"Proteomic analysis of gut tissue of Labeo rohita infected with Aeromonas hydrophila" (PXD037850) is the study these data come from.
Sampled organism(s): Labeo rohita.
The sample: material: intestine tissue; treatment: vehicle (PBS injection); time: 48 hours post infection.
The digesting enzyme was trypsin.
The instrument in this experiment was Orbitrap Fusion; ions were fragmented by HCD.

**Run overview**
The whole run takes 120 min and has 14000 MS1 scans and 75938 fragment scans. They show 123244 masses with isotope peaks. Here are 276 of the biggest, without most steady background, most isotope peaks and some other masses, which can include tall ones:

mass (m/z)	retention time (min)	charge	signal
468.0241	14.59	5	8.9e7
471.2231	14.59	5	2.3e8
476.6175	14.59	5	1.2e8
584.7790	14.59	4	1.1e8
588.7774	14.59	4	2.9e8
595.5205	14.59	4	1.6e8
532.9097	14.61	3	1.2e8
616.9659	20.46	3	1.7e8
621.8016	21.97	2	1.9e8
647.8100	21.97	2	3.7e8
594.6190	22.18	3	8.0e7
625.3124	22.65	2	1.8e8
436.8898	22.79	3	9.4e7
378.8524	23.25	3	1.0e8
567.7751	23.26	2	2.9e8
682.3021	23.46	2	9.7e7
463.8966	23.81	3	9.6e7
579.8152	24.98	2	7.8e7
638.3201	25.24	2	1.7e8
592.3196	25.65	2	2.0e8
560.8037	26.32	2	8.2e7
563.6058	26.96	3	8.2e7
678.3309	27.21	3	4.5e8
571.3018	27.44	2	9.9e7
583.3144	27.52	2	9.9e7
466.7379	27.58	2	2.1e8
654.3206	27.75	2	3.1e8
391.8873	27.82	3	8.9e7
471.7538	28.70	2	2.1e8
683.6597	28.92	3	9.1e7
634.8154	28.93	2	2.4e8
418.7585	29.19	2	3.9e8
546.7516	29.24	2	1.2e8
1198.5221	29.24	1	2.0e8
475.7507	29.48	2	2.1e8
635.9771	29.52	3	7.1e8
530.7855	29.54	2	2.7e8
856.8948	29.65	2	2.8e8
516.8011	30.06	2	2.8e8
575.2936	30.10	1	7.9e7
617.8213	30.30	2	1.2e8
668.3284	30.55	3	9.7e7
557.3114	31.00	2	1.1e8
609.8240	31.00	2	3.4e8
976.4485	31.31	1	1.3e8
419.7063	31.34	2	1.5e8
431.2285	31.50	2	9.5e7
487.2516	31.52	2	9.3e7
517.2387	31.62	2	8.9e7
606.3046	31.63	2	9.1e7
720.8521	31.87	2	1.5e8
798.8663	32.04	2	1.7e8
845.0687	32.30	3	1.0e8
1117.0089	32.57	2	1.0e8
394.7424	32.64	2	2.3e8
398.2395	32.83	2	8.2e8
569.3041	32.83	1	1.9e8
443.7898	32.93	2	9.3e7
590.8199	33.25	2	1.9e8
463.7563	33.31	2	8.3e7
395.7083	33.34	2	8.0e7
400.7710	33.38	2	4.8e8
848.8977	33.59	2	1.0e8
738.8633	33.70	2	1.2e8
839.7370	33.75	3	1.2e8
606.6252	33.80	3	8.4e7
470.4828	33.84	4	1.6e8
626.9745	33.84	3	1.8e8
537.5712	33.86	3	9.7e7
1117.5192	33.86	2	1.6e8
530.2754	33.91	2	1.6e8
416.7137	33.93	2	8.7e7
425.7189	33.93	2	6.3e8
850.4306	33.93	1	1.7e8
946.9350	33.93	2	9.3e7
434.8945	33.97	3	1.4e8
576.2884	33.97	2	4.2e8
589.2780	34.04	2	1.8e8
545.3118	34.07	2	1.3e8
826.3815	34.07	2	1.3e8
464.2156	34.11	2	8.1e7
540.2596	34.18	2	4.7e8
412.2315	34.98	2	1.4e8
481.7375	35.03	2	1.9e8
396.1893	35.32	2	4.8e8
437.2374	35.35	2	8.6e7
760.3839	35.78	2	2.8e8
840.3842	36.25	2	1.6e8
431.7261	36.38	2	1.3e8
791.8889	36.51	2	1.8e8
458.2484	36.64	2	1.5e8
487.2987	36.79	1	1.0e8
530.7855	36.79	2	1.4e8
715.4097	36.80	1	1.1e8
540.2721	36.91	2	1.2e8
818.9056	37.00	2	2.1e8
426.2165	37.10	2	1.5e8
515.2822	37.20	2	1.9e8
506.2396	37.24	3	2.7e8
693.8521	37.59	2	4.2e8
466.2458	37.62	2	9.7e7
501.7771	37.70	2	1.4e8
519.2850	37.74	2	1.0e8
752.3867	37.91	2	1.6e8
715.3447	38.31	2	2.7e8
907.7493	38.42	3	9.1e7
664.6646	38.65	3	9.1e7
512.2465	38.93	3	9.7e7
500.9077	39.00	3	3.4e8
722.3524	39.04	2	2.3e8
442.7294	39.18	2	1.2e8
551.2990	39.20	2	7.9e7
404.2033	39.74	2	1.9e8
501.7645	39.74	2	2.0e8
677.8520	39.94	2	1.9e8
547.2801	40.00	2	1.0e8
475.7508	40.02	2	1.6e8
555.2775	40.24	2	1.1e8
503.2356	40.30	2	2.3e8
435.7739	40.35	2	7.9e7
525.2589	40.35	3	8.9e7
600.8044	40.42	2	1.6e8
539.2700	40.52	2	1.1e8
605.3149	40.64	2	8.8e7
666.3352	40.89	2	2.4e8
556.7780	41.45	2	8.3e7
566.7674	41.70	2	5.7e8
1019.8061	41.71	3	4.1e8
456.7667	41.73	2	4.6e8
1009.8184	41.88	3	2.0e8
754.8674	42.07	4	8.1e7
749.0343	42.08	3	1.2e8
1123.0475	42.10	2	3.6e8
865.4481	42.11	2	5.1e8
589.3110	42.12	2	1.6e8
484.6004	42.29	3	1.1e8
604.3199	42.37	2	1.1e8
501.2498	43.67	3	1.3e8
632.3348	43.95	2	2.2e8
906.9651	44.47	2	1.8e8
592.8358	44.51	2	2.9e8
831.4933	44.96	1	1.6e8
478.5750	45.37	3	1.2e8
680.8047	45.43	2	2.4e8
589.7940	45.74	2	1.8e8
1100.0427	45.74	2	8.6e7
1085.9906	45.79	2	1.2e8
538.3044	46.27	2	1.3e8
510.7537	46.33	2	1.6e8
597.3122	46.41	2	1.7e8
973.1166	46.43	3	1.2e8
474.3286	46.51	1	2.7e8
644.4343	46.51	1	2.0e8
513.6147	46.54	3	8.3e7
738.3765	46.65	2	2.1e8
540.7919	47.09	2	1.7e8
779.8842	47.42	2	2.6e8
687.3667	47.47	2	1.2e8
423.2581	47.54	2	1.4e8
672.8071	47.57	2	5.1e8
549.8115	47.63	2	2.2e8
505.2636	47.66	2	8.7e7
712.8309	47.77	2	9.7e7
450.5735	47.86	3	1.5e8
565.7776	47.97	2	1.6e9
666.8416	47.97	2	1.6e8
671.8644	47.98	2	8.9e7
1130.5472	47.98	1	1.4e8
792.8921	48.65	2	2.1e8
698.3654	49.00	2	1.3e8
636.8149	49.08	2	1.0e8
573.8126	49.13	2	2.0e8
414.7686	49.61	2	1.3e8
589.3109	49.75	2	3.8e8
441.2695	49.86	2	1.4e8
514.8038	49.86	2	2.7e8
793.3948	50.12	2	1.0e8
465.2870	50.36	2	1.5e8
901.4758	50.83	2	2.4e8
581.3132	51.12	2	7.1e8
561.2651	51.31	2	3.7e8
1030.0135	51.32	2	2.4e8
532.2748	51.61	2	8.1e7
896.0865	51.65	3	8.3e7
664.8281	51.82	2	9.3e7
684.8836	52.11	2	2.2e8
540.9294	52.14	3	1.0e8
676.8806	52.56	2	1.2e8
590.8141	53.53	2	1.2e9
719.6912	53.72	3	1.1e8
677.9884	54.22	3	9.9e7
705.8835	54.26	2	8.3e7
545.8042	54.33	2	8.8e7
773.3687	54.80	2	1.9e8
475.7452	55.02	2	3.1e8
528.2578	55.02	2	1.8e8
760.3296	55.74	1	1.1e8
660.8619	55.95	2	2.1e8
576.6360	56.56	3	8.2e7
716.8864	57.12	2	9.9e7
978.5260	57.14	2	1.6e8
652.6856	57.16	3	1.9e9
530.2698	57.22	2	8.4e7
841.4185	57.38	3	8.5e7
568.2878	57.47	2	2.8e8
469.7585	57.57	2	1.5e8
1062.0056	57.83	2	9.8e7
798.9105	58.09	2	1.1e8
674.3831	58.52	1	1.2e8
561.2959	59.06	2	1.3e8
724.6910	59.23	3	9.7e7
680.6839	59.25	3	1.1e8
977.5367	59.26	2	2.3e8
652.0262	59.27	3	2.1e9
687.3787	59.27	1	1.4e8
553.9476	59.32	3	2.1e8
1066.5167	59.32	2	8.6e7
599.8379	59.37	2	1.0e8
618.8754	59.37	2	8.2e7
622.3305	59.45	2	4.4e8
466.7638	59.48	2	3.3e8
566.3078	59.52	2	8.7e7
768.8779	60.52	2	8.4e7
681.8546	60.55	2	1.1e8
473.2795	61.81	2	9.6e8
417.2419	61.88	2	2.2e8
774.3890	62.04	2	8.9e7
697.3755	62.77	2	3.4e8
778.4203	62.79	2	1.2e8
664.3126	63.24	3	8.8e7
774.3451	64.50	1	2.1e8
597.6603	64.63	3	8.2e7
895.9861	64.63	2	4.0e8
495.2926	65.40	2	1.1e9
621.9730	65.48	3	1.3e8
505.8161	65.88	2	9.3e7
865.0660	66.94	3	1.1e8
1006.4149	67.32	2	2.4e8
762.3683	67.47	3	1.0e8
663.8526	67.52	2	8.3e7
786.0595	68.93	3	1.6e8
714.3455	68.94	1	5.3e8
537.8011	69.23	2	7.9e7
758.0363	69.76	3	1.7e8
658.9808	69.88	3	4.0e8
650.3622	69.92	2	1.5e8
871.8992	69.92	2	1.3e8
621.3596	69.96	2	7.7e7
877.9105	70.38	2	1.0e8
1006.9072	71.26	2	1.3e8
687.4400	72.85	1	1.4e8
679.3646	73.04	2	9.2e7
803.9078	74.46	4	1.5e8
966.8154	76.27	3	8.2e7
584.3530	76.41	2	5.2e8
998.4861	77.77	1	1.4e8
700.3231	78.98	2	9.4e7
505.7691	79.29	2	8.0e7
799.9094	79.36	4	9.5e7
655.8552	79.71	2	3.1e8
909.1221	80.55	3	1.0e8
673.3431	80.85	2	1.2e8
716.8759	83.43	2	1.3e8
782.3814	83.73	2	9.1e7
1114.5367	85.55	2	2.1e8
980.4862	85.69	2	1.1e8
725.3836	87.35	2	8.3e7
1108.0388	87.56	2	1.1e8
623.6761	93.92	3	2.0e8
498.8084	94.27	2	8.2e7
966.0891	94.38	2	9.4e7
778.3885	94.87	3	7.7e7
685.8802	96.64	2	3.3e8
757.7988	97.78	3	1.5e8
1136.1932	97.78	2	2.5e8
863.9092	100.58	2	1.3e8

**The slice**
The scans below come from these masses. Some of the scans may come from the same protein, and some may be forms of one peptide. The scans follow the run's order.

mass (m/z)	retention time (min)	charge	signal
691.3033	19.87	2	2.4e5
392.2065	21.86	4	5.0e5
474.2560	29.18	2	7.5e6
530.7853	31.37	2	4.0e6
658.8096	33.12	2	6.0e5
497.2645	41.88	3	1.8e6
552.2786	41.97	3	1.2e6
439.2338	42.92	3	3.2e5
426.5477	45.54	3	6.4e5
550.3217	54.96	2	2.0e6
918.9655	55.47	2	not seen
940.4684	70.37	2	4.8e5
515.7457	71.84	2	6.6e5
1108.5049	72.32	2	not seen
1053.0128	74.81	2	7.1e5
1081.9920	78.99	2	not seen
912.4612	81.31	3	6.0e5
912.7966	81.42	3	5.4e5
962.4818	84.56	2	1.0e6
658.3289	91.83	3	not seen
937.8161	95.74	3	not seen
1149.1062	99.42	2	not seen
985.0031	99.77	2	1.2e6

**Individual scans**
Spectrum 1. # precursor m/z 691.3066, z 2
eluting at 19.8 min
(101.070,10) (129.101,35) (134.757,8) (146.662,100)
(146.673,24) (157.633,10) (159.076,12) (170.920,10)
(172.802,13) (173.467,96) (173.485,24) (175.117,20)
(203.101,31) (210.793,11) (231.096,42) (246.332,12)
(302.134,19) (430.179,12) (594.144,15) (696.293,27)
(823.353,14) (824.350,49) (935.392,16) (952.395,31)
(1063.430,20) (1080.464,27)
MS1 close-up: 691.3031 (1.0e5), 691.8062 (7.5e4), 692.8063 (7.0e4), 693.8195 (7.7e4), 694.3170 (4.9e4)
Annotated peaks: y1 +R = 175.117; y5 = 696.293; y6 +Q = 824.350; y7 +Q = 952.395; y8 +Q = 1080.464; b2 +TE = 231.096; b3 +A = 302.134; y7-NH3 = 935.392; y8-NH3 = 1063.430; a2 = 203.101; Imm-Q = 101.070
Call: TEAQQQDYQDR (high, 90%)
From: Myelin-oligodendrocyte glycoprotein (H4Q32_026490, A0ABQ8MVC3)

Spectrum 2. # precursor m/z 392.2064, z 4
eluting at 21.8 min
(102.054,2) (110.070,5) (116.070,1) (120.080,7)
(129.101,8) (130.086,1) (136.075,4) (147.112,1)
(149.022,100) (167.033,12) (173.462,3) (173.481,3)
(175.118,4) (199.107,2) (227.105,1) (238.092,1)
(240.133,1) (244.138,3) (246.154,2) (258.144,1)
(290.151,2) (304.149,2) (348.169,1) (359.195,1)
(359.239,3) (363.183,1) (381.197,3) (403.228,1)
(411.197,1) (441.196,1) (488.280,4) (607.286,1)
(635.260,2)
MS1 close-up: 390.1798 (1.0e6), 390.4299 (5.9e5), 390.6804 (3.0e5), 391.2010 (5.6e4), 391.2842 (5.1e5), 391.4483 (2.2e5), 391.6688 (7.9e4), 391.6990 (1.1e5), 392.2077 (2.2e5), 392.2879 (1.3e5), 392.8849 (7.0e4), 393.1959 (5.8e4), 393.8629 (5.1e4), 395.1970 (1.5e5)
Annotated peaks: y1 +R = 175.118; y2 +A = 246.154; y3 +L = 359.239; y4 +E = 488.280; b2 +SR = 244.138; b3 +H = 381.197; b5 +PE = 607.286; b5²⁺ = 304.149; b7²⁺ +VD = 411.197; b3-H2O = 363.183; Imm-E = 102.054; Imm-H = 110.070
Call: SRHPEVDEKELAR (very high, 99%)
From: AP-3 complex subunit delta (ROHU_024901, A0A498MUR0)

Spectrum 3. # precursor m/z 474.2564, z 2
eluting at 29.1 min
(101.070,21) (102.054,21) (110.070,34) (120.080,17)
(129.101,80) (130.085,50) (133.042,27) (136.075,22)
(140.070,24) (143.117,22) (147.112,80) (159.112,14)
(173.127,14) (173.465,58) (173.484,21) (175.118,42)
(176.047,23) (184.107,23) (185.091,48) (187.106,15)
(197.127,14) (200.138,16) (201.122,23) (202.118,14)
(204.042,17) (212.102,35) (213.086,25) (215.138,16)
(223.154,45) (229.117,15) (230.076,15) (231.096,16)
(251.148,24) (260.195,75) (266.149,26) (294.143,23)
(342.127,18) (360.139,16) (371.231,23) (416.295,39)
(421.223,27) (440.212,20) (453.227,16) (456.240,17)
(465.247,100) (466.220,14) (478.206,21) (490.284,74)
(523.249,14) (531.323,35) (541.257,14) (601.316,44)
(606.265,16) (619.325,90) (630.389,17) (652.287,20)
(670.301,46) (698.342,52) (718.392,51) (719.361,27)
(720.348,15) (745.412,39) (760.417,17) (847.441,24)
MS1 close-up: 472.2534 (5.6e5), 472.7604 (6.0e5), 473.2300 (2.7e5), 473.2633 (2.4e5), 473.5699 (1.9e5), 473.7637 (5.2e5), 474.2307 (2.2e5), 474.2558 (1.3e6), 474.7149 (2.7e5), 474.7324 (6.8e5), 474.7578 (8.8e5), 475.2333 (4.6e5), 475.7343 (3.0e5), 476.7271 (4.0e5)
Annotated peaks: y1 +K = 147.112; y2 +L = 260.195; y4 +TE = 490.284; y5 +E = 619.325; y6 +V = 718.392; y1-H2O = 129.101; y1-NH3 = 130.085; y3-H2O = 371.231; y5-H2O = 601.316; b2-H2O = 212.102; b2-NH3 = 213.086; b4-H2O = 440.212; b5-H2O = 541.257; b6-H2O = 670.301; a1 = 101.070; a2 = 202.118; parent-H2O²⁺ = 465.247; internal-ETE-H2O = 342.127; internal-ETE = 360.139; Imm-E = 102.054
Call: QTVETELK (very high, 99%)
From: 14-3-3 protein epsilon (ROHU_016398, A0A498NJS6)

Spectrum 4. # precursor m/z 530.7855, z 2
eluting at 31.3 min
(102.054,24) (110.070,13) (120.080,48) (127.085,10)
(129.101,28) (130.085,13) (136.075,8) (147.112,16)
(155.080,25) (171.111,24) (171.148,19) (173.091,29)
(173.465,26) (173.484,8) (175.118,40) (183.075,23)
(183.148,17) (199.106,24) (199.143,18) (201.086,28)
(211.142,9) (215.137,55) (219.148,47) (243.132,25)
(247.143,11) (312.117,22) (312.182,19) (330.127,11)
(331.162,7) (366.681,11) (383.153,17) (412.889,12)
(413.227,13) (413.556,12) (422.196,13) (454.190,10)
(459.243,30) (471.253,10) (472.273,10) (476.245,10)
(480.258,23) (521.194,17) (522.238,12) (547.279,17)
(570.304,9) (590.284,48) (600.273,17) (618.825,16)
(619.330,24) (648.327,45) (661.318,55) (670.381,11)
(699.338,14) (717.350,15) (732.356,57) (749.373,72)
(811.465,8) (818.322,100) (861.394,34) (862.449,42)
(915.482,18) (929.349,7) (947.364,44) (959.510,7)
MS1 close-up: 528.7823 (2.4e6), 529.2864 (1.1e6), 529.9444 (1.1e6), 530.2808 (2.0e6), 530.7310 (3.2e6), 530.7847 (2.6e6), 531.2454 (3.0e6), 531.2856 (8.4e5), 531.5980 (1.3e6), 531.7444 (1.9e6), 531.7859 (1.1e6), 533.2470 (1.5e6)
Annotated peaks: y1 +R = 175.118; y4 +TAE = 476.245; y5 +A = 547.279; y6 +T = 648.327; y7 +T = 749.373; y8 +L = 862.449; y9 +P = 959.510; y9²⁺ = 480.258; b2 +TP = 199.106; y7-NH3²⁺ = 366.681; y9-H2O²⁺ = 471.253; a2 = 171.111; Imm-E = 102.054
Call: TPLTTATAER (very high, 99%)
From: Laminin subunit beta-4 (ROHU_014038, A0A498N4F2)
Apparently also in the isolation window: EAEAAMFHR (2+, m/z 531.24): b2 = 201.086; b3 = 330.127; y3 = 459.243; y4 = 590.284; y5 = 661.318; y6 = 732.356; y7 = 861.394

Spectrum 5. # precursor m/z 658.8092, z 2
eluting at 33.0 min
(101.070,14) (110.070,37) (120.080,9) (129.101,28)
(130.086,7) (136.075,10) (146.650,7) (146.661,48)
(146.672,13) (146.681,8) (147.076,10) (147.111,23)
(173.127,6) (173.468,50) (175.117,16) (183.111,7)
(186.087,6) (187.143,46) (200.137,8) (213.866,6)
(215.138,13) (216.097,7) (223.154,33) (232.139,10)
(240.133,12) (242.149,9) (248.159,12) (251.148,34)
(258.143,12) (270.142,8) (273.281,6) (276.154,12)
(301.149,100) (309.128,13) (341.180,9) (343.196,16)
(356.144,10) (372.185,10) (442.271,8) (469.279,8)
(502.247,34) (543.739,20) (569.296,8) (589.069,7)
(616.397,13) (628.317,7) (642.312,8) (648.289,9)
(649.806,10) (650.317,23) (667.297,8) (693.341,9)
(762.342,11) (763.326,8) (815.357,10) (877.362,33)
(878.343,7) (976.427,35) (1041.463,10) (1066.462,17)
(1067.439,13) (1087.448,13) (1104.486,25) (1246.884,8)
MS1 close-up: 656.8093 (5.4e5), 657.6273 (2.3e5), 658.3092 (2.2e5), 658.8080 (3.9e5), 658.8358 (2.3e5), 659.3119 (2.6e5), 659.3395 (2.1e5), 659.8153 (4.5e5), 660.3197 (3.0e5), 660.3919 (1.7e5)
Annotated peaks: y1 +K = 147.111; y2 +E = 276.154; y4 +PE = 502.247; y9 = 1066.462; b2 +HL = 251.148; b7 = 815.357; b9 +PE = 1041.463; y1-H2O = 129.101; y1-NH3 = 130.086; y2-H2O = 258.143; a2 = 223.154; parent-H2O²⁺ = 649.806; internal-PEE = 356.144; Imm-H = 110.070; Imm-F = 120.080
Call: HLNDSFTPEEK (high, 90%)
From: coproporphyrinogen oxidase (H4Q32_007456, A0ABQ8MGC8)

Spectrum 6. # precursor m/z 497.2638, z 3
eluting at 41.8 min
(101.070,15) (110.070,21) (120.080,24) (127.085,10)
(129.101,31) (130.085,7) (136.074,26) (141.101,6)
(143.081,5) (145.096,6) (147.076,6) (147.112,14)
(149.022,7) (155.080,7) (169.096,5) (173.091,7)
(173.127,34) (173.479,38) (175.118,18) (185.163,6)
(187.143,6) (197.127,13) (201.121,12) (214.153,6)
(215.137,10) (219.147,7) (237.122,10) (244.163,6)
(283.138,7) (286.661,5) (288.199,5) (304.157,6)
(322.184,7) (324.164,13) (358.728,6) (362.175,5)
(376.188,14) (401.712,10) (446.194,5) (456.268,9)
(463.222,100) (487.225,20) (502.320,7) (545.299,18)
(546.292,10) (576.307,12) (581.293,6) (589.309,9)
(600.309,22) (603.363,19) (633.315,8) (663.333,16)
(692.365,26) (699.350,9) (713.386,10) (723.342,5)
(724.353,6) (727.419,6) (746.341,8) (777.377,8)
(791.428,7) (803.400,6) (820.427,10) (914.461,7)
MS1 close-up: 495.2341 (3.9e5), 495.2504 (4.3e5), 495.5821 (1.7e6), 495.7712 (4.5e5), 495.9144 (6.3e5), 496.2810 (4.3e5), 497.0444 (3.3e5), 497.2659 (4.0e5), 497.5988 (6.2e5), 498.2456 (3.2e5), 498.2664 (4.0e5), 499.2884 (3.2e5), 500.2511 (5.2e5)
Annotated peaks: y1 +R = 175.118; y3 +SN = 376.188; y4 +S = 463.222; y5 +I = 576.307; y6 +S = 663.333; y7 +N = 777.377; b3 +VSH = 324.164; b4 +Y = 487.225; b5 +I = 600.309; b6 +I = 713.386; b8 +NS = 914.461; y4-NH3 = 446.194; b2-H2O = 169.096; Imm-H = 110.070; Imm-Y = 136.074
Call: VSHYIINSISSNR (very high, 99%)
From: 14-3-3 protein epsilon (ROHU_016398, A0A498NJS6)

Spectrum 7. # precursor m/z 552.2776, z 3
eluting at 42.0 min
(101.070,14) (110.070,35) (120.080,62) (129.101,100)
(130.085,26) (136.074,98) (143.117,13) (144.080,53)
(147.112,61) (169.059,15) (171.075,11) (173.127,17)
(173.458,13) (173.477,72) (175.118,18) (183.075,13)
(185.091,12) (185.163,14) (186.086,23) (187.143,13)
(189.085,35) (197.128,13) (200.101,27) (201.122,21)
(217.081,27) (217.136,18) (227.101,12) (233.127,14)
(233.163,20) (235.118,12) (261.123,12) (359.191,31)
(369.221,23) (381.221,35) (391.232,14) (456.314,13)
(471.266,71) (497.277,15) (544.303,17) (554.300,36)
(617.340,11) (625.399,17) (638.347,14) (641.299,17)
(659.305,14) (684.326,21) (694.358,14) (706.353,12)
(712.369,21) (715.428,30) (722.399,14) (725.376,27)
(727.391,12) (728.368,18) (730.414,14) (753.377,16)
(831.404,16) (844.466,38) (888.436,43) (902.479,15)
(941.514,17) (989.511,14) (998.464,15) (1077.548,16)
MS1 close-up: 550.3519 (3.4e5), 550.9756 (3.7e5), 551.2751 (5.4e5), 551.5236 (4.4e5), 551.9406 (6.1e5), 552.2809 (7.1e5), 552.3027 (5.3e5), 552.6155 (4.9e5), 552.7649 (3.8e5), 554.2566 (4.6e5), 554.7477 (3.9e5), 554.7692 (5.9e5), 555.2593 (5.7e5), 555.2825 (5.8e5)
Annotated peaks: y1 +R = 175.118; y3 +PP = 369.221; y5 +GA = 497.277; y6 +G = 554.300; y8 +GT = 712.369; b6 = 659.305; y8-H2O = 694.358; b6-H2O = 641.299; Imm-H = 110.070; Imm-F = 120.080
Call: HSSFISVNAGTGGAPPR (moderate, 70%); AQLTDKYESIEETK (very low, 10%)
More than one peptide fits the precursor and some of the fragments.
From: 14-3-3 protein epsilon (ROHU_016398, A0A498NJS6), if the peptide is right

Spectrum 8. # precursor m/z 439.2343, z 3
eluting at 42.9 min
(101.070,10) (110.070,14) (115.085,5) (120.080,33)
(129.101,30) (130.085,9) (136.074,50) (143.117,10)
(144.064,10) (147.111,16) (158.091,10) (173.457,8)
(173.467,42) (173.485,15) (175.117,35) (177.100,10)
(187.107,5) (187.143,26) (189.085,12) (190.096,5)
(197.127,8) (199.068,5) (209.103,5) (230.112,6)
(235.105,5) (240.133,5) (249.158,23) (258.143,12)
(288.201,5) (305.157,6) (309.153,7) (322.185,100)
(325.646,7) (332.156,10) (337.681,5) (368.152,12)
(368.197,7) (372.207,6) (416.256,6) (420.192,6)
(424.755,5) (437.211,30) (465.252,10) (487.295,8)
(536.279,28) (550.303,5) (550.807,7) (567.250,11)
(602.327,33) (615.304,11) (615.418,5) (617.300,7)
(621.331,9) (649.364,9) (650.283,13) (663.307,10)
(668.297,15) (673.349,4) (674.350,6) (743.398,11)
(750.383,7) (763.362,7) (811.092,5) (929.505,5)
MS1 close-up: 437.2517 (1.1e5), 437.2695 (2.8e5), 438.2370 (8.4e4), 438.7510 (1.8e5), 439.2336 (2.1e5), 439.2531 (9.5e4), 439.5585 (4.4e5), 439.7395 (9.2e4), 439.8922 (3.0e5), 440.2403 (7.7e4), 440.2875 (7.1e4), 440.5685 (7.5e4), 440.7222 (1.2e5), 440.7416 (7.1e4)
Annotated peaks: y1 +R = 175.117; y5 = 615.304; y6 +K = 743.398; y8 +SV = 929.505; y8²⁺ = 465.252; y10²⁺ +GL = 550.303; y1-NH3 = 158.091; b2-H2O = 199.068; a2 = 189.085; y10²⁺ isotope = 550.807
Call: DTGLSVKDEVPR (moderate, 70%)
From: Pre-mRNA-splicing factor RBM22 (ROHU_011971, A0A498LJL9), if the peptide is right

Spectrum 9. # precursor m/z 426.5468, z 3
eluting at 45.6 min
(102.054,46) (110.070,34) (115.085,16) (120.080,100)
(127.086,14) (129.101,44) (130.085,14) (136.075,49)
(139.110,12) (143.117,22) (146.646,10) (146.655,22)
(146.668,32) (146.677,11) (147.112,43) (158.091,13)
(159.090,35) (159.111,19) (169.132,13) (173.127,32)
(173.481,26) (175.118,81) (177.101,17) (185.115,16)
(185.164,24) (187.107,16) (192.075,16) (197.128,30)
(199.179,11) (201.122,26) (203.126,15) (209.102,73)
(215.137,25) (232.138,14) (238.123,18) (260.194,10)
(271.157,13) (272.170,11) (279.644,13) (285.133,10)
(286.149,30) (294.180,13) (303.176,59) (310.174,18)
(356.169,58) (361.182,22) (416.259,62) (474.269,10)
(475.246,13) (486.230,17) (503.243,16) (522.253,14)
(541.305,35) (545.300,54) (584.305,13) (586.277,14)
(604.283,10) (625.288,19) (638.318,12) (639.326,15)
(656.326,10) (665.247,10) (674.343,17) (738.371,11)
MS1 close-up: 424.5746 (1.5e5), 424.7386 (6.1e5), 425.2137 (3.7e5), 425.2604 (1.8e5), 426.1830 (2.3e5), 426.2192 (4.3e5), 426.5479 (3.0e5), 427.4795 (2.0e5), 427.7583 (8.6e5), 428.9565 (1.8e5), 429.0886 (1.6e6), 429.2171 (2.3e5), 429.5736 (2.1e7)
Annotated peaks: y1 +R = 175.118; y2 +Q = 303.176; y3 +I = 416.259; y4 +E = 545.300; y5 +E = 674.343; b2 +AH = 209.102; b3 +F = 356.169; b5 +FT = 604.283; y1-NH3 = 158.091; y2-NH3 = 286.149; y5-H2O = 656.326; b5-H2O = 586.277; Imm-E = 102.054; Imm-H = 110.070; Imm-F = 120.080
Call: AHFFTEEIQR (very high, 99%)
From: Myelin-oligodendrocyte glycoprotein (H4Q32_026490, A0ABQ8MVC3)

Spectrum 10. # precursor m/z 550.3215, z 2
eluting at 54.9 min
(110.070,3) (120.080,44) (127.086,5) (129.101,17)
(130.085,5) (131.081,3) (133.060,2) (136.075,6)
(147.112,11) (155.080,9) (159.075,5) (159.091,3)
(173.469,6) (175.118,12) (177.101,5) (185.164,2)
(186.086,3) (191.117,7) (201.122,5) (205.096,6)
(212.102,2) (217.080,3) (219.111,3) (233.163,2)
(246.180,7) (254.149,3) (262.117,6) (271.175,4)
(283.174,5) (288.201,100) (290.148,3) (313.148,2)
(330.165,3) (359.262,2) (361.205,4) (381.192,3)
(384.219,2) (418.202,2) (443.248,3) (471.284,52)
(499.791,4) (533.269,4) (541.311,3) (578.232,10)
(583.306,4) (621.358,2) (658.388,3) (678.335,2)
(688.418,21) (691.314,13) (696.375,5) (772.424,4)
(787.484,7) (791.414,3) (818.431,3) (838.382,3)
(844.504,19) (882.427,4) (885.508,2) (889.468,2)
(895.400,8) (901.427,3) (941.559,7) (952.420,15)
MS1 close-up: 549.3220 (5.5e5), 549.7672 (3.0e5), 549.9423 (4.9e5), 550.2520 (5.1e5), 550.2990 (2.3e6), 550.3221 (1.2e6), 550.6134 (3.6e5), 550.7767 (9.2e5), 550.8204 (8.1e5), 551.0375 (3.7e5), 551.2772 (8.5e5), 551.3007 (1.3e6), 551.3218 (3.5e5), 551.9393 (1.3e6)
Annotated peaks: y1 +K = 147.112; y2 +V = 246.180; y3 +I = 359.262; y6 +SEL = 688.418; y7 +V = 787.484; y8 +G = 844.504; y9 +P = 941.559; y9²⁺ = 471.284; y10²⁺ +G = 499.791; b2 +TG = 159.075; b4 +PG = 313.148; y1-H2O = 129.101; y1-NH3 = 130.085; a2 = 131.081; parent-H2O²⁺ = 541.311; internal-GPG = 212.102; internal-PGV = 254.149; internal-SEL = 330.165; internal-SELI = 443.248; internal-PGVSEL = 583.306
Call: TGPGVSELIVK (very high, 99%)
From: Histone H1 (ROHU_017987, A0A498ND50)

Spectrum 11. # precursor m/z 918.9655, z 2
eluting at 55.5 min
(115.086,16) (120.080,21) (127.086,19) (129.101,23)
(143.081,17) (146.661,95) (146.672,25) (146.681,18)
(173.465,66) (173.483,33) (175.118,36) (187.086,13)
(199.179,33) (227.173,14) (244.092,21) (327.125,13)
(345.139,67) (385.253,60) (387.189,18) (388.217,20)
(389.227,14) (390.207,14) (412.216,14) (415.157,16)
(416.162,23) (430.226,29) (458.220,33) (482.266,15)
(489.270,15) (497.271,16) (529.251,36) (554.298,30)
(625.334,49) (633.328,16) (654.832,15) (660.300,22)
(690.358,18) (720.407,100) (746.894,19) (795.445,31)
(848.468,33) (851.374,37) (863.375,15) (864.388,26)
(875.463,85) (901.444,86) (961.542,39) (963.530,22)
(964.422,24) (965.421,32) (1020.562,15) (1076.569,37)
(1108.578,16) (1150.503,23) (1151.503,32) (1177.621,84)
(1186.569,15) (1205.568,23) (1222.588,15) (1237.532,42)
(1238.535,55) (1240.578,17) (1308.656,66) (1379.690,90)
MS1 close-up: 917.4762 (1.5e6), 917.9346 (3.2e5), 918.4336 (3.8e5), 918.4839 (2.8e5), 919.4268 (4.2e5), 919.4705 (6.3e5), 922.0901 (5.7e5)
Annotated peaks: y1 +R = 175.118; y3 +PI = 385.253; y6 +PTH = 720.407; y7 +Q = 848.468; y8 +L = 961.542; y9 +D = 1076.569; y10 +T = 1177.621; y11 +M = 1308.656; y11²⁺ = 654.832; y12 +A = 1379.690; y12²⁺ = 690.358; y13²⁺ +I = 746.894; b2 +AA = 143.081; b4 +SD = 345.139; b5 +I = 458.220; b6 +A = 529.251; b7 +M = 660.300; b4-H2O = 327.125; a2 = 115.086; a5 = 430.226
Call: AASDIAMTDLQPTHPIR (very high, 99%)
From: 14-3-3 protein epsilon (ROHU_016398, A0A498NJS6)
Apparently also in the isolation window: LIDQQSWTDDGSVSQR (2+, m/z 917.93): b2 = 227.173; y3 = 390.207; y4 = 489.270; y6 = 633.328; y8 = 863.375; y9 = 964.422; y10 = 1150.503; y11 = 1237.532

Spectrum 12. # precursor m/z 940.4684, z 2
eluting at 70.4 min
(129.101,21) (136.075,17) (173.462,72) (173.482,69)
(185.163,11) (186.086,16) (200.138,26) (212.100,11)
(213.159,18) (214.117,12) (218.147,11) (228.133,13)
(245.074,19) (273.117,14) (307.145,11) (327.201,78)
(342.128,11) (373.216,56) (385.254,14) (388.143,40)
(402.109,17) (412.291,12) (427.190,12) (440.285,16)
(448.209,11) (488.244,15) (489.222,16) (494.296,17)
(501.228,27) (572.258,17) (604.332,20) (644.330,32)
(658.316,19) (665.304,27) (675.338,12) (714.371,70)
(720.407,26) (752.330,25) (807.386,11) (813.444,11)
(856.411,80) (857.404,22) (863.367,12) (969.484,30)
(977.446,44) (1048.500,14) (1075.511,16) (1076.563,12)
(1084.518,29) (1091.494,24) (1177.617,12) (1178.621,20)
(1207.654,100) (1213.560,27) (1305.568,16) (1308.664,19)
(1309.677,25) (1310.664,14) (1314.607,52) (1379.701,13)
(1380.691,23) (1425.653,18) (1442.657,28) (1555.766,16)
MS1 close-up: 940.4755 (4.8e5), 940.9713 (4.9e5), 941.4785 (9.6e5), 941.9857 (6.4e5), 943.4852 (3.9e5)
Annotated peaks: y3 +PIR = 385.254; y6 +PTH = 720.407; y10 = 1177.617; y11 +M = 1308.664; y12 +A = 1379.701; b2 +[+43.0058]-AA = 186.086; b3 +S = 273.117; b4 +D = 388.143; b5 +I = 501.228; b6 +A = 572.258; y11 isotope = 1309.677
Call: [+43.0058]-AASDIAMTDLQPTHPIR (very low, 35%)
From: 14-3-3 protein epsilon (ROHU_016398, A0A498NJS6), if the peptide is right

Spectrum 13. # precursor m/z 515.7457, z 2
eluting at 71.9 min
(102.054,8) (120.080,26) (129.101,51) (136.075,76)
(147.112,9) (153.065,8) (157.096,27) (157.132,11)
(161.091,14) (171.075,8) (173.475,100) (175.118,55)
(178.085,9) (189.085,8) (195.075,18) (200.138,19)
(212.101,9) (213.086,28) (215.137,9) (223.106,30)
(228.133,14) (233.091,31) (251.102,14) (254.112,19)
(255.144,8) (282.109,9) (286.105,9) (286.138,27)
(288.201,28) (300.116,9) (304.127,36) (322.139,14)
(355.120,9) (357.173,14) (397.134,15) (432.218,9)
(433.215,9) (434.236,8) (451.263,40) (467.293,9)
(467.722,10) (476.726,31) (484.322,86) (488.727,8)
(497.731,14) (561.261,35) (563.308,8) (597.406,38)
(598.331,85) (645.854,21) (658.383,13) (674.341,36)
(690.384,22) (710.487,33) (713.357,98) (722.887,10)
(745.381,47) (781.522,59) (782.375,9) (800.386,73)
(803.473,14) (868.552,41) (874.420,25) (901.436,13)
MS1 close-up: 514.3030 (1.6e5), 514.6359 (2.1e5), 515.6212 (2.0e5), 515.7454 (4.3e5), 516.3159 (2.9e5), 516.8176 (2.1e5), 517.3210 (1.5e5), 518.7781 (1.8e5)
Annotated peaks: y1 +R = 175.118; y2 +L = 288.201; y3 +Y = 451.263; y4 +F = 598.331; y5 +D = 713.357; y6 +S = 800.386; y7 +T = 901.436; y3-NH3 = 434.236; y6-H2O = 782.375; b2-H2O = 213.086; b3-H2O = 300.116; a1 = 102.054; Imm-F = 120.080; Imm-Y = 136.075
Call: [+42.0106]-STSDFYLR (very high, 99%)
From: Protein mago nashi homolog (ROHU_014843, A0A498NRF7)

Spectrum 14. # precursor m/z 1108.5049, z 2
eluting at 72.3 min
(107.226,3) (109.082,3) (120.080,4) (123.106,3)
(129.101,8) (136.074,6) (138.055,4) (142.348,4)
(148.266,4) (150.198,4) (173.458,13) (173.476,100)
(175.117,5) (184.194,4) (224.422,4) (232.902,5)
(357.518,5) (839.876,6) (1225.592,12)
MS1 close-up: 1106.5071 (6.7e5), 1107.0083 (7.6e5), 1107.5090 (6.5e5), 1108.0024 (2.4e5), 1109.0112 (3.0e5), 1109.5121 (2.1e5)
Annotated peaks: none made
Call: no confident match

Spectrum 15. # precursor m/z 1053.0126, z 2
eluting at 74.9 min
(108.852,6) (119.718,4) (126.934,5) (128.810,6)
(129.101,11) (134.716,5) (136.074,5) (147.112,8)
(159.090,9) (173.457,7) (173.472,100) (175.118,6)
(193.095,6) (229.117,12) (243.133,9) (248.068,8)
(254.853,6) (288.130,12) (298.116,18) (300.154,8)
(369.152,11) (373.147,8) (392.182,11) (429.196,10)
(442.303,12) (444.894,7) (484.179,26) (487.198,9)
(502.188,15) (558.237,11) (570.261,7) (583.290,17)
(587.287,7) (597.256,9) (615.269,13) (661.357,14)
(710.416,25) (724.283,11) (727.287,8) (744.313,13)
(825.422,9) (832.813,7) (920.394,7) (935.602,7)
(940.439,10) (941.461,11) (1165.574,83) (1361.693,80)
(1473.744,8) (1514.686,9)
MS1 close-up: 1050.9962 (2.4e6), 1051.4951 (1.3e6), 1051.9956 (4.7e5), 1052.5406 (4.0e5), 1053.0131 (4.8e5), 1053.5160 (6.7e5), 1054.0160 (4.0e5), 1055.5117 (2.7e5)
Annotated peaks: y1 +K = 147.112; y4 +PVV = 442.303; y7 +GPN = 710.416; y11 = 1165.574; y11²⁺ = 583.290; y13 +PV = 1361.693; b4 = 502.188; b5 +L = 615.269; b6 +E = 744.313; b8 +PV = 940.439; y1-H2O = 129.101; b2-H2O = 298.116; b3-H2O = 369.152; b4-H2O = 484.179; b5-H2O = 597.256; a2 = 288.130; internal-DL = 229.117; internal-LE = 243.133; internal-ADL = 300.154; internal-WAD = 373.147; internal-ADLE = 429.196; Imm-W = 159.090
Call: EWADLEPVPQDDGPNPVVK (high, 90%)
From: Protein farnesyltransferase/geranylgeranyltransferase type-1 subunit alpha (ROHU_018953, A0A498NBL9)

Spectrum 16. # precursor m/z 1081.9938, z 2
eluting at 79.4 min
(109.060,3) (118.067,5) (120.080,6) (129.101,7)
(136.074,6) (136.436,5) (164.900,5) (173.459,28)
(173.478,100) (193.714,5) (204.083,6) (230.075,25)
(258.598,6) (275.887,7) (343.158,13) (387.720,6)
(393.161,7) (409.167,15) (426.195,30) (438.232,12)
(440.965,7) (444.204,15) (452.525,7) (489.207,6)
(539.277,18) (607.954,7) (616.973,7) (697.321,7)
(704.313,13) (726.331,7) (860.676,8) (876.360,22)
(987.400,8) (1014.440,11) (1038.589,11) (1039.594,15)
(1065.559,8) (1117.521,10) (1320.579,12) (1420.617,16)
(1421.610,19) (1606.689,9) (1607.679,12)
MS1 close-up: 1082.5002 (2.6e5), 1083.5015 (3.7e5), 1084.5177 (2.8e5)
Annotated peaks: y6 = 704.313; y8 +GD = 876.360; y10 +IQ = 1117.521; y13 +TSD = 1420.617; y14 +W = 1606.689; b2 +DN = 230.075; b3 +L = 343.158; b4 +T = 444.204; y1-H2O = 129.101; y9-NH3 = 987.400; b4-H2O = 426.195; b5-H2O = 539.277; b6-NH3 = 726.331; y13 isotope = 1421.610; y14 isotope = 1607.679
Call: DNLTLWTSDIQGDGEEQNK (high, 90%)
From: a variant or close relative of 14-3-3 protein epsilon (ROHU_016398, A0A498NJS6)

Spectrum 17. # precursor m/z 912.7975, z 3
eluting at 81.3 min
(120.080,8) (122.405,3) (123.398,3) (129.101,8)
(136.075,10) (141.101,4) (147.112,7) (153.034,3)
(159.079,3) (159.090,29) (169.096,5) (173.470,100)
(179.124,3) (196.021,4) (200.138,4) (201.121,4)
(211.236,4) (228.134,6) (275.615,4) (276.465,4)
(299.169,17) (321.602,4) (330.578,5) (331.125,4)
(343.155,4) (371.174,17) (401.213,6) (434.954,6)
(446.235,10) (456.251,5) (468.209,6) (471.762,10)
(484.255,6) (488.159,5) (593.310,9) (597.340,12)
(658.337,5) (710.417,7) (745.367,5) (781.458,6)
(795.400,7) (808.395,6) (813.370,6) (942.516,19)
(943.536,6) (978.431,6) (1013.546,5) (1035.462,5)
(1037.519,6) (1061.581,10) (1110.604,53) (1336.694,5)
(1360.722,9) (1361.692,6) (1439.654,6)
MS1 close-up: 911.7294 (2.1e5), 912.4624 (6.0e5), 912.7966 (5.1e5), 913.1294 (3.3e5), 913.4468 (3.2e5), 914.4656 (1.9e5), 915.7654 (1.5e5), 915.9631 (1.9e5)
Annotated peaks: y1 +K = 147.112; y9 = 942.516; y9²⁺ = 471.762; y10 +A = 1013.546; y11 +P = 1110.604; b3 +C[+57.0215]PI = 371.174; b4 +L = 484.255; b5 +L = 597.340; b6 +I = 710.417; b7 +A = 781.458; b13 = 1439.654; y1-H2O = 129.101; internal-EDDQ = 488.159; Imm-W = 159.090
Call: C[+57.0215]PILLIAGEDDQNWPAPEAAADIKK at M+1 (high, 90%)
From: Laminin subunit beta-4 (ROHU_014038, A0A498N4F2)

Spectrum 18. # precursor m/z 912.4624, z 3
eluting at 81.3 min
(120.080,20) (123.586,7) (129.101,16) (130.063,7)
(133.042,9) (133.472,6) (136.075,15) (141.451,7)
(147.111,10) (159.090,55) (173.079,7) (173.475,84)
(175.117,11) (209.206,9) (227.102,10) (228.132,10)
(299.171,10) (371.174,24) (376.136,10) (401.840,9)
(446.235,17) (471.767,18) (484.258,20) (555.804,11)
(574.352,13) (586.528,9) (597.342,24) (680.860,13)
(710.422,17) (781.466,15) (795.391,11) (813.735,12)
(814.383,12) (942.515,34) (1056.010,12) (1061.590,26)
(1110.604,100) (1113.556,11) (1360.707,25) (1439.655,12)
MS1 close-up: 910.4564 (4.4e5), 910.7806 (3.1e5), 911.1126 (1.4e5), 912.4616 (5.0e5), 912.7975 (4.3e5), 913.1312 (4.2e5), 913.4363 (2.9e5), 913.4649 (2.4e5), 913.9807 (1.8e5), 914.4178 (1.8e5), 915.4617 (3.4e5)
Annotated peaks: y1 +K = 147.111; y5 = 574.352; y9 = 942.515; y9²⁺ = 471.767; y11 +PA = 1110.604; y11²⁺ = 555.804; b3 +C[+57.0215]PI = 371.174; b4 +L = 484.258; b5 +L = 597.342; b6 +I = 710.422; b7 +A = 781.466; b13 = 1439.655; y1-H2O = 129.101; a1 = 133.042; internal-PE = 227.102; Imm-W = 159.090
Call: C[+57.0215]PILLIAGEDDQNWPAPEAAADIKK (high, 90%)
From: Laminin subunit beta-4 (ROHU_014038, A0A498N4F2)

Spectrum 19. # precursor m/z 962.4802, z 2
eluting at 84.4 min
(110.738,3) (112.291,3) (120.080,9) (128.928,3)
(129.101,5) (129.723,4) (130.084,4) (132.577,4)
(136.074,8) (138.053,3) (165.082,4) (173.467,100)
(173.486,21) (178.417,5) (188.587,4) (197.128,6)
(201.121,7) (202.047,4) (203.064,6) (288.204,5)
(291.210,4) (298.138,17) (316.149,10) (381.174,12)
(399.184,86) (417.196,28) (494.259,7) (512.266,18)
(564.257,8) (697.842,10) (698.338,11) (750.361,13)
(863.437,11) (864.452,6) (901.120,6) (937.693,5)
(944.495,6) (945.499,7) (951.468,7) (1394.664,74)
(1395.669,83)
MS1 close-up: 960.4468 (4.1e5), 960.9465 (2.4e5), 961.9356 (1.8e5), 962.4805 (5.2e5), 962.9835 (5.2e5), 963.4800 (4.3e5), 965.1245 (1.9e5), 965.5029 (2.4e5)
Annotated peaks: y5 = 564.257; y7 +SV = 750.361; y8 +L = 863.437; y13 = 1394.664; y13²⁺ = 697.842; b2 +DS = 203.064; b3 +I = 316.149; b4 +T = 417.196; y1-H2O = 129.101; y1-NH3 = 130.084; y9-H2O = 944.495; y9-NH3 = 945.499; b3-H2O = 298.138; b4-H2O = 399.184; b5-H2O = 512.266; internal-SI = 201.121; Imm-Y = 136.074; y13²⁺ isotope = 698.338; y13 isotope = 1395.669
Call: DSITIPGDYVLSVSENSK (high, 90%)
From: 14-3-3 protein epsilon (ROHU_016398, A0A498NJS6)

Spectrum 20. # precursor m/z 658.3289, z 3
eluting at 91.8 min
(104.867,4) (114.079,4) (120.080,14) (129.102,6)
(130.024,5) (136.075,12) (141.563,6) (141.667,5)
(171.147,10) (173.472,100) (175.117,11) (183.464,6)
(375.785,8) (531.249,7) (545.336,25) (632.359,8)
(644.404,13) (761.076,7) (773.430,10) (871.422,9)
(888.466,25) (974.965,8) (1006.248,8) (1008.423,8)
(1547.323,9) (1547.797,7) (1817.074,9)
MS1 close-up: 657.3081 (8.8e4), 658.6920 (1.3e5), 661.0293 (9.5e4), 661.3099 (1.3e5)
Annotated peaks: none made
Call: no confident match

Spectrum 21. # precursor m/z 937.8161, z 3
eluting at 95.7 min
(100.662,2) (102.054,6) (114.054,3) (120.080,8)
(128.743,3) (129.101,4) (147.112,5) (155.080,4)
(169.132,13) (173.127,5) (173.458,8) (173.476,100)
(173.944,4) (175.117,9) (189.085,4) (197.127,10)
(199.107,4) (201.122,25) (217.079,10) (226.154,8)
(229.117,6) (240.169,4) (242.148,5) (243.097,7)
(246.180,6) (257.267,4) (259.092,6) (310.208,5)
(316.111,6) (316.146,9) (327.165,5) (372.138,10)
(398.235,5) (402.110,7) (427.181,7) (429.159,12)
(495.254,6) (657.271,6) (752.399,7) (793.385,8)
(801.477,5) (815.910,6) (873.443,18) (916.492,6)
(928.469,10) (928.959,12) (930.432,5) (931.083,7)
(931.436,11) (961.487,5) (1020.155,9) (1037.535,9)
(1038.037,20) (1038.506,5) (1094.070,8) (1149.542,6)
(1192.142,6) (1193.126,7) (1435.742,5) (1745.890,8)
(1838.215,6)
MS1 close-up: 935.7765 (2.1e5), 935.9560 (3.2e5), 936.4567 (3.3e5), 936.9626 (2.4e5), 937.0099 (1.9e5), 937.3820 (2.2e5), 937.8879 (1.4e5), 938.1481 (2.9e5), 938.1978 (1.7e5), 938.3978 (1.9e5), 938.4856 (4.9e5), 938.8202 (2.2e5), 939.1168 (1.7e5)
Annotated peaks: y1 +K = 147.112; y2 +V = 246.180; y15 = 1745.890; y15²⁺ = 873.443; y18²⁺ +SIQ = 1037.535; y19²⁺ +L = 1094.070; y21²⁺ +PV = 1192.142; b1 +[+42.0106]-A = 114.054; b2 +E = 243.097; b3 +E = 372.138; b4 +G = 429.159; y1-H2O = 129.101; y14-H2O²⁺ = 815.910; y16-H2O²⁺ = 928.469; y16-NH3²⁺ = 928.959; internal-PVL = 310.208; internal-EEG = 316.111; Imm-E = 102.054; y18²⁺ isotope = 1038.037
Call: [+42.0106]-AEEGPVLSIQPLSC[+57.0215]LVDEKTEVEVK (high, 90%)
From: Laminin subunit beta-4 (ROHU_014038, A0A498N4F2)

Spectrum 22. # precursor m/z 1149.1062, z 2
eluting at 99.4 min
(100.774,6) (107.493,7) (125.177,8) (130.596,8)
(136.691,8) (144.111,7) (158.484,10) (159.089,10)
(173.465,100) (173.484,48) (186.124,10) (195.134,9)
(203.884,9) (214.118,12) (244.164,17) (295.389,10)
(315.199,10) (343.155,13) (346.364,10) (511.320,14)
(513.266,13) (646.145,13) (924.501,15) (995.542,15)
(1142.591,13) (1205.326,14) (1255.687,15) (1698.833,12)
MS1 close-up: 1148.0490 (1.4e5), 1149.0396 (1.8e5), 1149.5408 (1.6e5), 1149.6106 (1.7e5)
Annotated peaks: y2 +PK = 244.164; y3 +A = 315.199; y5 +PV = 511.320; y9 = 924.501; y10 +A = 995.542; y11 +F = 1142.591; y12 +L = 1255.687; b2 +NV = 214.118; b3 +E = 343.155; b5 +VA = 513.266; a2 = 186.124
Call: NVEVAEEVTALFAGELNPVAPK (high, 90%)
From: AP-3 complex subunit delta (ROHU_024901, A0A498MUR0)

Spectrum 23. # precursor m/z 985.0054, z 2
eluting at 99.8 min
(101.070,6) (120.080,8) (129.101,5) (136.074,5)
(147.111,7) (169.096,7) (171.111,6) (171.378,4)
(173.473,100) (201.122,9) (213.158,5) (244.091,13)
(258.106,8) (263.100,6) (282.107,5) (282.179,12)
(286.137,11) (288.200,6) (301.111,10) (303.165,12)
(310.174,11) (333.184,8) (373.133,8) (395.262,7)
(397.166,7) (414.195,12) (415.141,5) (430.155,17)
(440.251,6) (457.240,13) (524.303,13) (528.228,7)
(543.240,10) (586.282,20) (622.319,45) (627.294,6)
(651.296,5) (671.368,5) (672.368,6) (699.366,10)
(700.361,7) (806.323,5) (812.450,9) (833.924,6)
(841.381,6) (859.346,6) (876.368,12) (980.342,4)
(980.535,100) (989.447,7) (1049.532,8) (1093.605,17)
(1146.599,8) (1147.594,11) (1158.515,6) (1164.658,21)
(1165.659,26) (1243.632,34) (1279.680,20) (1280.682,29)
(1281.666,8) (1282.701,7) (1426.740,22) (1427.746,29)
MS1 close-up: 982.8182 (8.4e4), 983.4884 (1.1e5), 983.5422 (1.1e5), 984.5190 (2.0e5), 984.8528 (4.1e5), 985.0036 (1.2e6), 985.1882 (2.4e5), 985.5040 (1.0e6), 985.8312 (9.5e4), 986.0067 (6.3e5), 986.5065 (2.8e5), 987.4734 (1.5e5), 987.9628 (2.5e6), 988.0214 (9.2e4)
Annotated peaks: y1 +K = 147.111; y2 +Y = 310.174; y3 +F = 457.240; y4 +E = 586.282; y5 +L = 699.366; y6 +L = 812.450; y8 +PA = 980.535; y10 +AL = 1164.658; y11 +D = 1279.680; y12 +F = 1426.740; b2 +IG = 171.111; b3 +D = 286.137; b4 +Q = 414.195; b5 +E = 543.240; b8 +FDA = 876.368; b9 +L = 989.447; y1-H2O = 129.101; y14-NH3²⁺ = 833.924; b4-NH3 = 397.166; b8-NH3 = 859.346; internal-ALP = 282.179; internal-GDQ = 301.111; internal-DQE = 373.133; internal-LPAL = 395.262; internal-GDQE = 430.155; internal-PALLE = 524.303; internal-PALLEF = 671.368; Imm-Q = 101.070; Imm-F = 120.080; Imm-Y = 136.074; y10 isotope = 1165.659; y11 isotope = 1280.682; y12 isotope = 1427.746
Call: IGDQEFDALPALLEFYK (very high, 99%)
From: 14-3-3 protein epsilon (ROHU_016398, A0A498NJS6)

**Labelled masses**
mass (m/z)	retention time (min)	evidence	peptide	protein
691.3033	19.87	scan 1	TEAQQQDYQDR	Myelin-oligodendrocyte glycoprotein (A0ABQ8MVC3)
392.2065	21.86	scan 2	SRHPEVDEKELAR	AP-3 complex subunit delta (A0A498MUR0)
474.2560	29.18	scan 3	QTVETELK	14-3-3 protein epsilon (A0A498NJS6)
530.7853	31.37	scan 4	TPLTTATAER	Laminin subunit beta-4 (A0A498N4F2)
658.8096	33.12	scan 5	HLNDSFTPEEK	coproporphyrinogen oxidase (A0ABQ8MGC8)
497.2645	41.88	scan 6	VSHYIINSISSNR	14-3-3 protein epsilon (A0A498NJS6)
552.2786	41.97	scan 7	HSSFISVNAGTGGAPPR (uncertain)	14-3-3 protein epsilon (A0A498NJS6), if the peptide is right
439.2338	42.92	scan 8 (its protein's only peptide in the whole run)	DTGLSVKDEVPR (uncertain)	Pre-mRNA-splicing factor RBM22 (A0A498LJL9), if the peptide is right (rests on one peptide)
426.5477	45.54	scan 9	AHFFTEEIQR	Myelin-oligodendrocyte glycoprotein (A0ABQ8MVC3)
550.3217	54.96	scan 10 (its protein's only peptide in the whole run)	TGPGVSELIVK	Histone H1 (A0A498ND50) (rests on one peptide)
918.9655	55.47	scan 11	AASDIAMTDLQPTHPIR	14-3-3 protein epsilon (A0A498NJS6)
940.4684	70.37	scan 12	[+43.0058]-AASDIAMTDLQPTHPIR (only a guess)	14-3-3 protein epsilon (A0A498NJS6), if the peptide is right
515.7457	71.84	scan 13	[+42.0106]-STSDFYLR	Protein mago nashi homolog (A0A498NRF7)
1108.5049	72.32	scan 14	unassigned	-
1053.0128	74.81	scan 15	EWADLEPVPQDDGPNPVVK	Protein farnesyltransferase/geranylgeranyltransferase type-1 subunit alpha (A0A498NBL9)
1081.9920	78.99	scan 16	DNLTLWTSDIQGDGEEQNK	a variant or close relative of 14-3-3 protein epsilon (A0A498NJS6)
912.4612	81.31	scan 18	C[+57.0215]PILLIAGEDDQNWPAPEAAADIKK	Laminin subunit beta-4 (A0A498N4F2)
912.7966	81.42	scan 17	C[+57.0215]PILLIAGEDDQNWPAPEAAADIKK at M+1	Laminin subunit beta-4 (A0A498N4F2)
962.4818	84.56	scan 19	DSITIPGDYVLSVSENSK	14-3-3 protein epsilon (A0A498NJS6)
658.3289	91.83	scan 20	unassigned	-
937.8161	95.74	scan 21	[+42.0106]-AEEGPVLSIQPLSC[+57.0215]LVDEKTEVEVK	Laminin subunit beta-4 (A0A498N4F2)
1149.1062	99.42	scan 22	NVEVAEEVTALFAGELNPVAPK	AP-3 complex subunit delta (A0A498MUR0)
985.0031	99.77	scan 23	IGDQEFDALPALLEFYK	14-3-3 protein epsilon (A0A498NJS6)

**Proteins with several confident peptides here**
- Scans 1 and 9: 2 peptides of Myelin-oligodendrocyte glycoprotein (H4Q32_026490, A0ABQ8MVC3). These scans cover residues 74-94 of its 137 residues.
- Scans 2 and 22: 2 peptides of AP-3 complex subunit delta (ROHU_024901, A0A498MUR0). These scans cover residues 589-610 and 655-667 of its 905 residues.
- Scans 3, 6, 11, 16, 19 and 23: 6 peptides of 14-3-3 protein epsilon (ROHU_016398, A0A498NJS6) or of its close relatives. Scans 7 and 12 may belong here too.
- Scans 4, 17, 18 and 21: 3 peptides of Laminin subunit beta-4 (ROHU_014038, A0A498N4F2). These scans cover residues 2-26, 126-135 and 282-306 of its 1567 residues.